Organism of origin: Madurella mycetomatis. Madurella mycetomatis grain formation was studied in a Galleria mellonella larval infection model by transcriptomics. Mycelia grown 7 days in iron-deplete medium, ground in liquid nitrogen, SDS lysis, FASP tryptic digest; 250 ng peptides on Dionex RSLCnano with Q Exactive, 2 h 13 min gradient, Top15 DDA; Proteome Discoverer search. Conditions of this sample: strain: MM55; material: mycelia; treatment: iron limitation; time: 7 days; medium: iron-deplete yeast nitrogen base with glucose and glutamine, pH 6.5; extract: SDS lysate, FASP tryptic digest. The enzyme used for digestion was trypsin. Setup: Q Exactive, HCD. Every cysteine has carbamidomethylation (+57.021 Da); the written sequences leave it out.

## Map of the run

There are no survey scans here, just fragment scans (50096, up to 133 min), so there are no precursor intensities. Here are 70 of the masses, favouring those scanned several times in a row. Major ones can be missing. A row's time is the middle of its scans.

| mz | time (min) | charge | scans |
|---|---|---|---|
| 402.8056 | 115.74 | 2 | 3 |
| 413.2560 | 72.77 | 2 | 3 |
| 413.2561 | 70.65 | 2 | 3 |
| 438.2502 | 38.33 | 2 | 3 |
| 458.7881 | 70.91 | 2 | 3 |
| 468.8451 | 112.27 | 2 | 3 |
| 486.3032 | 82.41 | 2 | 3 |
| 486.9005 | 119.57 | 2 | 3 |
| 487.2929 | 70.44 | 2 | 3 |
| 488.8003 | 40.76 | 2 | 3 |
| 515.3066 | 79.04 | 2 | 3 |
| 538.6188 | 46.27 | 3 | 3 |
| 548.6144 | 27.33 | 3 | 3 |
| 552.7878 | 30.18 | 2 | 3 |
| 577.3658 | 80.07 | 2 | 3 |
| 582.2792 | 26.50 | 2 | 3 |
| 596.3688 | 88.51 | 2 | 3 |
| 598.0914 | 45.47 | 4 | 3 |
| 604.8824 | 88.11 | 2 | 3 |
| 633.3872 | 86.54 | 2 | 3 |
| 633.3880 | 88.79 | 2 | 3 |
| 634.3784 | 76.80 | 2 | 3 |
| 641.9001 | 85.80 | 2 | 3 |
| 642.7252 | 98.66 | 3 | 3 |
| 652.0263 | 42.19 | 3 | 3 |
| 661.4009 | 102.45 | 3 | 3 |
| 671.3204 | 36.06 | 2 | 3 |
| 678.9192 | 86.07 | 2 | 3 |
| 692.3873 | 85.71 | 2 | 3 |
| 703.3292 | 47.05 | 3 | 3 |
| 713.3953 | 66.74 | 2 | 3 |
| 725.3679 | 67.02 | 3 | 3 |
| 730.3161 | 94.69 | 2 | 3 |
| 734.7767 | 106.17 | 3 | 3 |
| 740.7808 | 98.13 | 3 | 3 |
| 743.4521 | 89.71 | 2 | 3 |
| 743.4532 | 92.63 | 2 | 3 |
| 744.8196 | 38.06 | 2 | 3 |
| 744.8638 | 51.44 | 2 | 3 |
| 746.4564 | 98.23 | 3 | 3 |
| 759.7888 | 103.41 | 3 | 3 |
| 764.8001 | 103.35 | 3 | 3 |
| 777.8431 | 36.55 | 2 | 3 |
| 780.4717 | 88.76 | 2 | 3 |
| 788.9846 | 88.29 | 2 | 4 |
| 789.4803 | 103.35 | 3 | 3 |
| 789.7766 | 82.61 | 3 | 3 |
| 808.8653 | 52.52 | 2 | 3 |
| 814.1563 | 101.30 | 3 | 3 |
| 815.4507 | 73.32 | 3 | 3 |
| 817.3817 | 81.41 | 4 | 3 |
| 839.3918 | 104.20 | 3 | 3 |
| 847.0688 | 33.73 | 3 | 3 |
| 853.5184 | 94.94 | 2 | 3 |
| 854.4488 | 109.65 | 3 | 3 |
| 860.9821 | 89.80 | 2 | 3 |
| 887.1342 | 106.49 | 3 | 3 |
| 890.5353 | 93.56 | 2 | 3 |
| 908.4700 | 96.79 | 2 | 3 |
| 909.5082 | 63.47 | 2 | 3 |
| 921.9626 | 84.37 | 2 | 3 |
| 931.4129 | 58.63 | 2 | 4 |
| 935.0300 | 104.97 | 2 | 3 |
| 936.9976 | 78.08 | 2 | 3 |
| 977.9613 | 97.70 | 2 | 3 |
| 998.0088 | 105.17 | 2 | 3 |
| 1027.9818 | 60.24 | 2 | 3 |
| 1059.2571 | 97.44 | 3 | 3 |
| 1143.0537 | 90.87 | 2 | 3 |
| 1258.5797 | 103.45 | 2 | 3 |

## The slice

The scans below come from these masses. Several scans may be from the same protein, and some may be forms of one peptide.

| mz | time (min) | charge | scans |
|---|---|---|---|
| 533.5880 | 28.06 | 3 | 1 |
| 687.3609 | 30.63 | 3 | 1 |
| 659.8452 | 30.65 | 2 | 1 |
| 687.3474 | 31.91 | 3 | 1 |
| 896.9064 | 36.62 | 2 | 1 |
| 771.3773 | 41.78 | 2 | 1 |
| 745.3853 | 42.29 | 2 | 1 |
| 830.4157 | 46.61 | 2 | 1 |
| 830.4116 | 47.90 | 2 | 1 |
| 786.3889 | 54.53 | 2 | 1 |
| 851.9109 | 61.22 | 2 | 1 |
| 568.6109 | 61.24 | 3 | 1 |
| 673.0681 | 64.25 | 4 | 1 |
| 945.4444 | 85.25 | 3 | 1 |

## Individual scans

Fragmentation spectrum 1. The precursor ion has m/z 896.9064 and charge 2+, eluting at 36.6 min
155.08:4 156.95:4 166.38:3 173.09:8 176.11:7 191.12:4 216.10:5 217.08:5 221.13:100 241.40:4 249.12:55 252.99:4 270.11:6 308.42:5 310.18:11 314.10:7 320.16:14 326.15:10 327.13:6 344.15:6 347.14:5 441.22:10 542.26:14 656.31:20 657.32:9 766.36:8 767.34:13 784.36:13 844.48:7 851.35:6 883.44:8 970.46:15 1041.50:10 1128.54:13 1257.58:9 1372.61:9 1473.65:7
Top hit: TFATDESASVQNTMYK
Estimated confidence: confident
Also possible: -
Assigned peaks: y2 +YK 310.18 | y3 +M 441.22 | y4 +T 542.26 | y5 +N 656.31 | y6 +Q 784.36 | y7 +V 883.44 | y8 +S 970.46 | y9 +A 1041.50 | y10 +S 1128.54 | y11 +E 1257.58 | y12 +D 1372.61 | y13 +T 1473.65 | b2 +TF 249.12 | b3 +A 320.16 | y6-18 766.36 | y6-17 767.34 | a2 221.13 | int AT-18 155.08 | int AT 173.09 | int NT 216.10 | int TD 217.08 | int QNT-18 326.15 | int QNT 344.15 | int NTM 347.14

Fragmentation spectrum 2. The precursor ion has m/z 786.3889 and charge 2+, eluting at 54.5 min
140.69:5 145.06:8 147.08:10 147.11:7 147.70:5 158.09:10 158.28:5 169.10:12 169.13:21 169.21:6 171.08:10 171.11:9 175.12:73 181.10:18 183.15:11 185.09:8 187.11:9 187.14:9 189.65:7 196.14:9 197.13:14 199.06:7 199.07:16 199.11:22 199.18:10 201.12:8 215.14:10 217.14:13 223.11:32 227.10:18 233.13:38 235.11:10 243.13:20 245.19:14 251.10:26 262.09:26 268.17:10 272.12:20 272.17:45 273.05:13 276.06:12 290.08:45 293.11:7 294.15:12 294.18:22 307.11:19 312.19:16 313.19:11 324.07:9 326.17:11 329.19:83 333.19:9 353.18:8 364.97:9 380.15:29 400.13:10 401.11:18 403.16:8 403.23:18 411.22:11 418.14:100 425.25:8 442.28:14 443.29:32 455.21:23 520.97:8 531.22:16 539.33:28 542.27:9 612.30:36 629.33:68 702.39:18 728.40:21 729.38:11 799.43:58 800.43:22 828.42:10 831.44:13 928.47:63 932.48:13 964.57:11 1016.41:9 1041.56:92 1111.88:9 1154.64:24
Top hit: CEQILEAVPEIDR
Estimated confidence: confident
Also possible: -
Assigned peaks: y1 +R 175.12 | y3 +ID 403.23 | y5 +PE 629.33 | y6 +V 728.40 | y7 +A 799.43 | y8 +E 928.47 | y9 +L 1041.56 | y10 +I 1154.64 | b2 +CE 290.08 | b3 +Q 418.14 | b4 +I 531.22 | y1-17 158.09 | y5-17 612.30 | b3-18 400.13 | b3-17 401.11 | a2 262.09 | int AVP 268.17 | int VPE 326.17 | int PEID 455.21

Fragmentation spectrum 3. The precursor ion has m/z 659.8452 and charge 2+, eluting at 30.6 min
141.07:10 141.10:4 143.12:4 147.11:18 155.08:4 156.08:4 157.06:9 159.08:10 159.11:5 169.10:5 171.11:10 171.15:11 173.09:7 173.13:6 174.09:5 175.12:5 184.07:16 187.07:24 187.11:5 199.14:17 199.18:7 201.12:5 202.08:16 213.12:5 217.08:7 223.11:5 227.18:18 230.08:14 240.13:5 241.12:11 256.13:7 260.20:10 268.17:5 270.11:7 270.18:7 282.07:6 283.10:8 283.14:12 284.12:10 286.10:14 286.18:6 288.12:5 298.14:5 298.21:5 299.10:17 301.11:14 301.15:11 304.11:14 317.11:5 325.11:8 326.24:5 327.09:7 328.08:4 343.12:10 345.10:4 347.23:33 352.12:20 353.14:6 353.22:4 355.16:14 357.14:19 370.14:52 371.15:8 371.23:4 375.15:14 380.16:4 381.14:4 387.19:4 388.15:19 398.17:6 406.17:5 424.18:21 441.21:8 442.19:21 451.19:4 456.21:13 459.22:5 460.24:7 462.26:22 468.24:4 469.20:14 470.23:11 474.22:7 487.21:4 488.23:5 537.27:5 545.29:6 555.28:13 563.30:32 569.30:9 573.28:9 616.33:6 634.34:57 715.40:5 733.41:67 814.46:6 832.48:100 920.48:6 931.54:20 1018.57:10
Top hit: ADNSVVVATDSIK
Estimated confidence: confident
Also possible: -
Assigned peaks: y1 +K 147.11 | y2 +I 260.20 | y3 +S 347.23 | y4 +D 462.26 | y5 +T 563.30 | y6 +A 634.34 | y7 +V 733.41 | y8 +V 832.48 | y9 +V 931.54 | y10 +S 1018.57 | b2 +AD 187.07 | b3 +N 301.11 | b4 +S 388.15 | b5 +V 487.21 | y5-18 545.29 | y6-18 616.33 | y7-18 715.40 | y8-18 814.46 | b3-18 283.10 | b4-18 370.14 | b5-18 469.20 | a2 159.08 | a5 459.22 | int VA-28 143.12 | int AT-18 155.08 | int SV-28 159.11 | int SV-18 169.10 | int VA 171.11 | int VV-28 171.15 | int AT 173.09 | int SI-28 173.13 | int NS-28 174.09 | int NS-18 184.07 | int SV 187.11 | int VV 199.14 | int SI 201.12 | int NS 202.08 | int TD 217.08 | int DN 230.08 | int SVV-18 268.17 | int ATD-18 270.11 | int VVA 270.18 | int NSV-18 283.14 | int TDS-18 286.10 | int SVV 286.18 | int ATD 288.12 | int VVV 298.21 | int DNS-18 299.10 | int NSV 301.15 | int TDS 304.11 | int DNS 317.11 | int VVAT 371.23 | int ATDS 375.15 | int VATD 387.19

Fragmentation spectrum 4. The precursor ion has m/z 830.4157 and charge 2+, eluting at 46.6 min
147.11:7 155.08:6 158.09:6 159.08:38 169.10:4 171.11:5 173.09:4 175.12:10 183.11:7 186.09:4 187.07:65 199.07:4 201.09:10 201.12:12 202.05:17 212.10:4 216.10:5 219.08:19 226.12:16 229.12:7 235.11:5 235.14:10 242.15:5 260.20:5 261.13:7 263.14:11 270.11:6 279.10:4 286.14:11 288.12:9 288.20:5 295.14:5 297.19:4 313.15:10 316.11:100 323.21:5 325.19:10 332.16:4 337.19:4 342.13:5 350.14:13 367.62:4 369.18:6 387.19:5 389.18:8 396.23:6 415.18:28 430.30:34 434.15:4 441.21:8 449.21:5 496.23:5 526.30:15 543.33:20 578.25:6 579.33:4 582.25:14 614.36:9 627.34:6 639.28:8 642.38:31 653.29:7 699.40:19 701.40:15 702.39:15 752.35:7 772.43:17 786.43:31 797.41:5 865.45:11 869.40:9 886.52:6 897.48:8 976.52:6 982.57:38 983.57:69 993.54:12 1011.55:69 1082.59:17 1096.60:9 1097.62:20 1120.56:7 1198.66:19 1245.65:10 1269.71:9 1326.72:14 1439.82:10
Top hit: DAEVYAPQSGPN[+0.9840]GLIK
Estimated confidence: confident
Also possible: -
Assigned peaks: y1 +K 147.11 | y2 +I 260.20 | y4 +GL 430.30 | y6 +PN[+0.9840] 642.38 | y7 +G 699.40 | y8 +S 786.43 | y10 +PQ 1011.55 | y11 +A 1082.59 | y12 +Y 1245.65 | b2 +DA 187.07 | b3 +E 316.11 | b4 +V 415.18 | b5 +Y 578.25 | y10-18 993.54 | y13-18 1326.72 | a2 159.08 | a3 288.12 | a4 387.19 | int GP 155.08 | int AP 169.10 | int GL 171.11 | int AE-28 173.09 | int AE 201.09 | int EV-28 201.12 | int QS 216.10 | int PQ 226.12 | int EV 229.12 | int YA 235.11 | int VY-28 235.14 | int VY 263.14 | int GPN[+0.9840] 270.11 | int N[+0.9840]GL 286.14 | int PQS 313.15 | int YAP 332.16 | int PQSGPN[+0.9840] 582.25

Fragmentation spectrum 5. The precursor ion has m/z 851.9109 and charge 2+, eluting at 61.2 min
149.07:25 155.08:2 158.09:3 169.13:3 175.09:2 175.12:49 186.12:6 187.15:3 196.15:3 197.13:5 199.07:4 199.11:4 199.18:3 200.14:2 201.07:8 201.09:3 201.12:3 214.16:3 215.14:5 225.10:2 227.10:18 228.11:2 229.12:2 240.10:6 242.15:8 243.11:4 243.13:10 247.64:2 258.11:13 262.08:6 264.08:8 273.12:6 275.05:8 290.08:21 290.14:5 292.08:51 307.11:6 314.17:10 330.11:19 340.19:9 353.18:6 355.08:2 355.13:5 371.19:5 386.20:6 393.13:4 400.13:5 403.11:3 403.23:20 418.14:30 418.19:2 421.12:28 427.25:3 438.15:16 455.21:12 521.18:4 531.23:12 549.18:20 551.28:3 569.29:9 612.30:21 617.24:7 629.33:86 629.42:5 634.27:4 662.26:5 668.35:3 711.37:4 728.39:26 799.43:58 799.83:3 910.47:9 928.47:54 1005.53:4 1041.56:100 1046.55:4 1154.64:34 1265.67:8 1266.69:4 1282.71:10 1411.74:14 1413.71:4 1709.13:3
Against scan 2, this peptide measures about 131.04 Da heavier. Recurring here: scan 2's y1, y3, y5, y6, y7, y8, y9 and y10. Moved by the same mass: that scan's b2 to 421.12 (b3 here), b3 to 549.18 (b4 here), b4 to 662.26 (b5 here).
Top hit: MCEQILEAVPEIDR
Estimated confidence: confident
Also possible: -
Assigned peaks: y1 +R 175.12 | y2 +D 290.14 | y3 +I 403.23 | y5 +PE 629.33 | y6 +V 728.39 | y7 +A 799.43 | y8 +E 928.47 | y9 +L 1041.56 | y10 +I 1154.64 | y11 +Q 1282.71 | y12 +E 1411.74 | b2 +MC 292.08 | b3 +E 421.12 | b4 +Q 549.18 | b5 +I 662.26 | y1-17 158.09 | y2-17 273.12 | y3-17 386.20 | y5-17 612.30 | y6-17 711.37 | y8-18 910.47 | y11-17 1265.67 | b3-18 403.11 | a2 264.08 | a3 393.13 | a4 521.18 | a5 634.27 | int VP-28 169.13 | int VP 197.13 | int PE-28 199.11 | int EA 201.09 | int ID-28 201.12 | int QI-28 214.16 | int LE-28 215.14 | int PE 227.10 | int ID 229.12 | int EQ-18 240.10 | int QI 242.15 | int LE 243.13 | int EQ 258.11 | int CE-28 262.08 | int CE 290.08 | int LEA 314.17 | int PEI 340.19 | int EQI-18 353.18 | int EQI 371.19 | int CEQ-18 400.13 | int CEQ 418.14 | int ILEA 427.25 | int PEID 455.21

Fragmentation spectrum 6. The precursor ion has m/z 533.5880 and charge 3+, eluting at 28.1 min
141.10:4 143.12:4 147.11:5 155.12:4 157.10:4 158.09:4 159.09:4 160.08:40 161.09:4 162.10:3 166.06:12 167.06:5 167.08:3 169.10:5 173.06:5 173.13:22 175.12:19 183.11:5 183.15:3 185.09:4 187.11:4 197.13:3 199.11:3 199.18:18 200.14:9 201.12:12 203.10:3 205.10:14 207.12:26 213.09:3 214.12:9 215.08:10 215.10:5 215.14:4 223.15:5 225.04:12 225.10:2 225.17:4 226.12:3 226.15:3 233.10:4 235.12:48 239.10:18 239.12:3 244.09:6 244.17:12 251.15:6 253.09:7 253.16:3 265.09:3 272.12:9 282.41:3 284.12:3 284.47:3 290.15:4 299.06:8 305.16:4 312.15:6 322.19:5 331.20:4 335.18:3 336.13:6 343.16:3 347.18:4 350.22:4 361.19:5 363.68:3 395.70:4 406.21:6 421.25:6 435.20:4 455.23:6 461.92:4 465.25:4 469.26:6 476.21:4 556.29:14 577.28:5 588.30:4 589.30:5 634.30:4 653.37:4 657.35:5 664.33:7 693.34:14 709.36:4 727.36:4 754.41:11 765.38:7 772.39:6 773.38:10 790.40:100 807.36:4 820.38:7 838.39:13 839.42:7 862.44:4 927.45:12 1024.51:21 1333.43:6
Top hit: MTVDGAPHPHSFFR
Estimated confidence: confident
Also possible: -
Assigned peaks: y1 +R 175.12 | y2 +F 322.19 | y3 +F 469.26 | y4 +S 556.29 | y5 +H 693.34 | y5(2+) 347.18 | y6 +P 790.40 | y6(2+) 395.70 | y7 +H 927.45 | y8 +P 1024.51 | y11(2+) +DGA 634.30 | b2 +MT 233.10 | y1-17 158.09 | y2-17 305.16 | y6-18 772.39 | y6-17 773.38 | y7-18(2+) 455.23 | b2-18 215.08 | a2 205.10 | int GAP 226.12 | int DGA 244.09 | int VDG 272.12 | int VDGA 343.16

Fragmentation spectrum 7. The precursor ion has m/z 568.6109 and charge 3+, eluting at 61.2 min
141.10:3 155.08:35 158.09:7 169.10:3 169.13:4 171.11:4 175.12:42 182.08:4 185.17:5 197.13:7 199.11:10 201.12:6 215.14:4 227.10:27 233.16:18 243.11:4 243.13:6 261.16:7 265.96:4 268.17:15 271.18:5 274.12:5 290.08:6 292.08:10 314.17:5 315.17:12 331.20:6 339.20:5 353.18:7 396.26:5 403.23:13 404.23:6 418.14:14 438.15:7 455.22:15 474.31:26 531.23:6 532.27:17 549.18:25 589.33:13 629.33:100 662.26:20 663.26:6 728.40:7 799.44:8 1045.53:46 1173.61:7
Top hit: MCEQILEAVPEIDR isolated at M+1
Estimated confidence: confident
Also possible: -
Assigned peaks: y1 +R 175.12 | y3 +ID 403.23 | y4 +E 532.27 | y5 +P 629.33 | y5(2+) 315.17 | y6 +V 728.40 | y7 +A 799.44 | b2 +MC 292.08 | b4 +EQ 549.18 | b5 +I 662.26 | y1-17 158.09 | int VP-28 169.13 | int AV 171.11 | int VP 197.13 | int PE-28 199.11 | int LE-28 215.14 | int PE 227.10 | int LE 243.13 | int AVP 268.17 | int CE 290.08 | int LEA 314.17 | int CEQ 418.14

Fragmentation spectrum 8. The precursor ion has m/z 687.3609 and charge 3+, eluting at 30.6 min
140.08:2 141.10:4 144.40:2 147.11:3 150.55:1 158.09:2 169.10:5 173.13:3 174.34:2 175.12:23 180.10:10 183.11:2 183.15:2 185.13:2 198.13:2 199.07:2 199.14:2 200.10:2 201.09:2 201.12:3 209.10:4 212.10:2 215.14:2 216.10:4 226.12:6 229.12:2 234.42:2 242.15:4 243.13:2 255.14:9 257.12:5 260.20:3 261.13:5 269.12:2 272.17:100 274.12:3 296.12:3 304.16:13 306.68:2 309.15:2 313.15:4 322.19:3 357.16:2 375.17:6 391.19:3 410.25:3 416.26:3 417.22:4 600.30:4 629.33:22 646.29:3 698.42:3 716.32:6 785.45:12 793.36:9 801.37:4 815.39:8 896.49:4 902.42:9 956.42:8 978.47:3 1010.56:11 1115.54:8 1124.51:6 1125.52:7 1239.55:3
Top hit: NTGKDAEVYAPQSGPNGLIK isolated at M+1
Estimated confidence: fairly confident
Also possible: -
Assigned peaks: y1 +K 147.11 | y2 +I 260.20 | y7 698.42 | y8 +S 785.45 | y10 +PQ 1010.56 | b2 +NT 216.10 | b7 716.32 | b8 +V 815.39 | y9-17 896.49 | b2-17 199.07

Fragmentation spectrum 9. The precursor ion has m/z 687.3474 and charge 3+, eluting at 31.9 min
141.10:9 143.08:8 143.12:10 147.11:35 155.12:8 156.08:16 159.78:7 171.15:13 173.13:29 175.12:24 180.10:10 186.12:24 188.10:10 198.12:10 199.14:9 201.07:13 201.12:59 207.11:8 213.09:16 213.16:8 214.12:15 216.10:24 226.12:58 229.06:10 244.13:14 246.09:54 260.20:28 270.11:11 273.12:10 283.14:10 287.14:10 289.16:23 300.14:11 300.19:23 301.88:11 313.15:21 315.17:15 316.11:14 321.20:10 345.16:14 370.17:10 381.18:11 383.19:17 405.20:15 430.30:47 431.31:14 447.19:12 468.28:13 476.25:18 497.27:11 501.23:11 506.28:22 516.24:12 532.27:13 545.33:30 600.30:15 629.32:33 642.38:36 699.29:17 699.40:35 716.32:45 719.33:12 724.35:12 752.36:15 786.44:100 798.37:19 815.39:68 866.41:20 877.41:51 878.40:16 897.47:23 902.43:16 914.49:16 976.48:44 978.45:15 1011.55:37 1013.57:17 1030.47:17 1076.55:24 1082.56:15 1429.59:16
Compared with scan 4, this peptide measures about 400.20 Da heavier. Recurring here: that scan's y1, y2, y4, y6, y7, y8 and y10. Shifted by that mass: that scan's b3 to 716.32 (b7 here), b4 to 815.39 (b8 here), b5 to 978.45 (b9 here).
Top hit: NTGKDAEVYAPQSGPN[+0.9840]GLIK
Estimated confidence: confident
Also possible: -
Assigned peaks: y1 +K 147.11 | y2 +I 260.20 | y4 +GL 430.30 | y5 +N[+0.9840] 545.33 | y6 +P 642.38 | y7 +G 699.40 | y8 +S 786.44 | y9 +Q 914.49 | y10 +P 1011.55 | y10(2+) 506.28 | b2 +NT 216.10 | b3 +G 273.12 | b5 +KD 516.24 | b7 +AE 716.32 | b8 +V 815.39 | b9 +Y 978.45 | y9-17 897.47 | y10-18(2+) 497.27 | b7-17 699.29 | b8-17 798.37 | a2 188.10 | int GPN[+0.9840] 270.11 | int PQS 313.15 | int KDA 315.17 | int DAE 316.11 | int PQSG 370.17 | int PN[+0.9840]GL 383.19

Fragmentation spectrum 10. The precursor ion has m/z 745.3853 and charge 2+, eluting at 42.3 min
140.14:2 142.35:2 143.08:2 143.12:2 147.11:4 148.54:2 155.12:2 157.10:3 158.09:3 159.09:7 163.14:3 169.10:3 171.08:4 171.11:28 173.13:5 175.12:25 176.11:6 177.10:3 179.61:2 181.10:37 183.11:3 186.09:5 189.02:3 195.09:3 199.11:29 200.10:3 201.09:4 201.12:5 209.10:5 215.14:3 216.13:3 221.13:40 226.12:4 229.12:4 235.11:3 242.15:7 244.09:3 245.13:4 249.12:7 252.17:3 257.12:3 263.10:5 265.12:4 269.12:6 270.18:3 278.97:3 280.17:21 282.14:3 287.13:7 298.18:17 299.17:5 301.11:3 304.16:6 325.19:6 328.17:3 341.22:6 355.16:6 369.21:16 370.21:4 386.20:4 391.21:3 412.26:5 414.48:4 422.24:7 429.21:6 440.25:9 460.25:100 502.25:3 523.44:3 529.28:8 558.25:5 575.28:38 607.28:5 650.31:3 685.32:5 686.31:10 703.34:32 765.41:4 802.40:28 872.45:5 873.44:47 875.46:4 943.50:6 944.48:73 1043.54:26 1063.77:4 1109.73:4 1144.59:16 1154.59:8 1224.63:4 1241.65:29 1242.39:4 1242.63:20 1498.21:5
Top hit: TFPTVAAVQN[+0.9840]GVER
Estimated confidence: confident
Also possible: -
Assigned peaks: y1 +R 175.12 | y2 +E 304.16 | y4 +GV 460.25 | y5 +N[+0.9840] 575.28 | y6 +Q 703.34 | y7 +V 802.40 | y8 +A 873.44 | y9 +A 944.48 | y10 +V 1043.54 | y11 +T 1144.59 | y12 +P 1241.65 | b2 +TF 249.12 | y1-17 158.09 | y2-17 287.13 | y3-17 386.20 | y5-17 558.25 | y6-17 686.31 | y12-17 1224.63 | b3-18 328.17 | b4-18 429.21 | a2 221.13 | int AA 143.08 | int VA-28 143.12 | int GV 157.10 | int VA 171.11 | int TV-28 173.13 | int PT-18 181.10 | int TV-18 183.11 | int PT 199.11 | int TV 201.12 | int VE 229.12 | int VAA 242.15 | int QN[+0.9840] 244.09 | int PTV-18 280.17 | int PTV 298.18 | int AVQ 299.17 | int QN[+0.9840]G 301.11 | int VAAV 341.22 | int PTVA 369.21 | int PTVAA 440.25

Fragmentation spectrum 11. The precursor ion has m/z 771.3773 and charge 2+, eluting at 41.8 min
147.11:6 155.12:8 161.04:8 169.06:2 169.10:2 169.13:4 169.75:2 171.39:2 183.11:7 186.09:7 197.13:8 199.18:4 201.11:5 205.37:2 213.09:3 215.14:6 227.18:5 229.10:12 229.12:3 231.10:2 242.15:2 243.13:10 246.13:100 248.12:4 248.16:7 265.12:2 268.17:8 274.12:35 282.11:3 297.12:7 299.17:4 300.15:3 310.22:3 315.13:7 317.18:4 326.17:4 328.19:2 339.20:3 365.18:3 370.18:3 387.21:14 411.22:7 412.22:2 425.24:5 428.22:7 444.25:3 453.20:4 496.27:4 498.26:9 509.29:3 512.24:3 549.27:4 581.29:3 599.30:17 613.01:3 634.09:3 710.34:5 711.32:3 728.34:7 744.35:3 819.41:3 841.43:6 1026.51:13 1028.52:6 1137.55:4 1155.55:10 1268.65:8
Top hit: CLLEGQIETSYTK
Estimated confidence: confident
Also possible: -
Assigned peaks: y1 +K 147.11 | y2 +T 248.16 | y3 +Y 411.22 | y4 +S 498.26 | y5 +T 599.30 | y6 +E 728.34 | y7 +I 841.43 | y9 +GQ 1026.51 | y10 +E 1155.55 | y11 +L 1268.65 | b2 +CL 274.12 | b3 +L 387.21 | y5-18 581.29 | y6-18 710.34 | y6-17 711.32 | y10-18 1137.55 | a2 246.13 | int GQ 186.09 | int LL-28 199.18 | int ET-18 213.09 | int LE-28 215.14 | int LL 227.18 | int ET 231.10 | int QI 242.15 | int LE 243.13 | int YT 265.12 | int EGQ-18 297.12 | int GQI 299.17 | int LEG 300.15 | int EGQ 315.13 | int LEGQ 428.22

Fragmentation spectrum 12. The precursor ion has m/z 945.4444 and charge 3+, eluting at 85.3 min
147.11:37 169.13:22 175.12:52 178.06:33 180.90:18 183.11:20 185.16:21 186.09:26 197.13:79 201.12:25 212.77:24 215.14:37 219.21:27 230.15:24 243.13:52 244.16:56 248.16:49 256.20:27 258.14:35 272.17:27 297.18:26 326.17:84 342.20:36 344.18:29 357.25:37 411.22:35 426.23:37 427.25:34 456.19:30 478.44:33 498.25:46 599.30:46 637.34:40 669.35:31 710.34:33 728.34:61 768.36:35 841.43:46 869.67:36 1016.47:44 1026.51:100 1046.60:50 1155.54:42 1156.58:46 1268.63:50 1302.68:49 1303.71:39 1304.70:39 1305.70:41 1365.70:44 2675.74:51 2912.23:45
Relative to scan 11, the neutral mass is about 1292.57 Da heavier. Shared peaks include scan 11's y3, y4, y5, y6, y7, y9, y10 and y11.
Top hit: TGVQSVTEMTVCCLLEGQIETSYTK
Estimated confidence: fairly confident
Also possible: -
Assigned peaks: y1 +K 147.11 | y2 +T 248.16 | y3 +Y 411.22 | y4 +S 498.25 | y5 +T 599.30 | y6 +E 728.34 | y7 +I 841.43 | y9 +GQ 1026.51 | y10 +E 1155.54 | y11 +L 1268.63 | b3 +TGV 258.14 | y6-18 710.34 | b10-18 1016.47 | a3 230.15 | int IET-18 326.17 | int IET 344.18

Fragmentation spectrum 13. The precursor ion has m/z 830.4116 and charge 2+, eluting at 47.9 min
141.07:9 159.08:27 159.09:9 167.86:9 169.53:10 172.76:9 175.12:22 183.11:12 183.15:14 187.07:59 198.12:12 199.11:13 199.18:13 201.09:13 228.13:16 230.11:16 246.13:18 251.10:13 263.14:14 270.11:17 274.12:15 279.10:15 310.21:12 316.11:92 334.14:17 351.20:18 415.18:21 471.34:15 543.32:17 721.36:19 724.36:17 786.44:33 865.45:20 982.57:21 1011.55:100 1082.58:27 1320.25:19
The same precursor as scan 4. Shared peaks include that scan's b2, b3, b4, y8, y10 and y11.
Top hit: DAEVYAPQSGPN[+0.9840]GLIK
Estimated confidence: leaning
Also possible: -
Assigned peaks: y8 786.44 | y10 +PQ 1011.55 | y11 +A 1082.58 | b2 +DA 187.07 | b3 +E 316.11 | b4 +V 415.18 | a2 159.08 | int AE 201.09 | int VY 263.14 | int GPN[+0.9840] 270.11

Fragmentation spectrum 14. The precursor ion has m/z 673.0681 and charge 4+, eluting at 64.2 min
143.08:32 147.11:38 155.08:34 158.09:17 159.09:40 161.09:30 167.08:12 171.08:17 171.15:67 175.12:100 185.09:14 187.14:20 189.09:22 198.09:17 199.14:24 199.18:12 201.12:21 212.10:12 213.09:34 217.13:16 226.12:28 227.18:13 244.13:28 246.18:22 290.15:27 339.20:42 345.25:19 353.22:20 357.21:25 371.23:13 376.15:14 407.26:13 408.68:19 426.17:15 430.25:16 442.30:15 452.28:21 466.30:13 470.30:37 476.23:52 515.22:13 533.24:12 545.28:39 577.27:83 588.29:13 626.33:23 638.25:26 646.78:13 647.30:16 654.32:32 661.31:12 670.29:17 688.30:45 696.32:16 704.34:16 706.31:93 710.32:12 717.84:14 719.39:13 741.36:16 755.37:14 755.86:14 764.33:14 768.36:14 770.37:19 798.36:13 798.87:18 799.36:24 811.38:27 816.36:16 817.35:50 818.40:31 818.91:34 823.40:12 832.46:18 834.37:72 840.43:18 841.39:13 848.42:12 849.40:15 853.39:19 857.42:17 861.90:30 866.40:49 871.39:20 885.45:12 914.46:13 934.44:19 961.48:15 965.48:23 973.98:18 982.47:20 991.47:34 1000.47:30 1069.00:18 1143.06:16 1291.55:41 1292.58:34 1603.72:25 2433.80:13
Top hit: STGSAFHGFVRDEFTTLQETWDR isolated at M+2
Estimated confidence: confident
Also possible: -
Assigned peaks: y1 +R 175.12 | y2 +D 290.15 | y3 +W 476.23 | y4 +T 577.27 | y5 +E 706.31 | y6 +Q 834.37 | y16(2+) 1000.47 | y17(2+) +H 1069.00 | b2 +ST 189.09 | b7 688.30 | b10 +GFV 991.47 | b13(2+) +RDE 696.32 | b18(3+) 661.31 | b19(3+) +E 704.34 | y1-17 158.09 | y6-18 816.36 | y6-17 817.35 | y6-18(2+) 408.68 | b2-18 171.08 | b6-18 533.24 | b7-18 670.29 | b15-18(2+) 811.38 | b16-18(2+) 861.90 | b18-18(2+) 982.47 | a2 161.09 | imm W 159.09

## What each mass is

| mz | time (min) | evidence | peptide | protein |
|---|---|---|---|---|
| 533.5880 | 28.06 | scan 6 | MTVDGAPHPHSFFR | Uricase (A0A175W841) |
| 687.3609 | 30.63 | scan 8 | NTGKDAEVYAPQSGPNGLIK isolated at M+1 | Uricase (A0A175W841) |
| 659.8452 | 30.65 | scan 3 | ADNSVVVATDSIK | Uricase (A0A175W841) |
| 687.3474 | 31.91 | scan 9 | NTGKDAEVYAPQSGPN[+0.9840]GLIK | Uricase (A0A175W841) |
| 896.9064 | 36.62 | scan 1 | TFATDESASVQNTMYK | Uricase (A0A175W841) |
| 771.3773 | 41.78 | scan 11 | CLLEGQIETSYTK | Uricase (A0A175W841) |
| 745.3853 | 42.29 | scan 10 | TFPTVAAVQN[+0.9840]GVER | Uricase (A0A175W841) |
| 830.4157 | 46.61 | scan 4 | DAEVYAPQSGPN[+0.9840]GLIK | Uricase (A0A175W841) |
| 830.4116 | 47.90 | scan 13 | DAEVYAPQSGPN[+0.9840]GLIK (uncertain) | Uricase (A0A175W841), if the peptide is right |
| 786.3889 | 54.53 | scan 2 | CEQILEAVPEIDR | Uricase (A0A175W841) |
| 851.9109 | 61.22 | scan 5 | MCEQILEAVPEIDR | Uricase (A0A175W841) |
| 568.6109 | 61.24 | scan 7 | MCEQILEAVPEIDR isolated at M+1 | Uricase (A0A175W841) |
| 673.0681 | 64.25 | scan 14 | STGSAFHGFVRDEFTTLQETWDR isolated at M+2 | Uricase (A0A175W841) |
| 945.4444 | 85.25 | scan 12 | TGVQSVTEMTVCCLLEGQIETSYTK | Uricase (A0A175W841) |

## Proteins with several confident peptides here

- Scans 1, 2, 3, 4, 5, 6, 7, 8, 9, 10, 11, 12 and 14: 11 peptides of Uricase (MMYC01_203318, A0A175W841). These scans cover residues 25-62, 110-123, 155-177, 191-204, 219-248 and 271-290 of its 296 residues. Scan 13 may belong here too.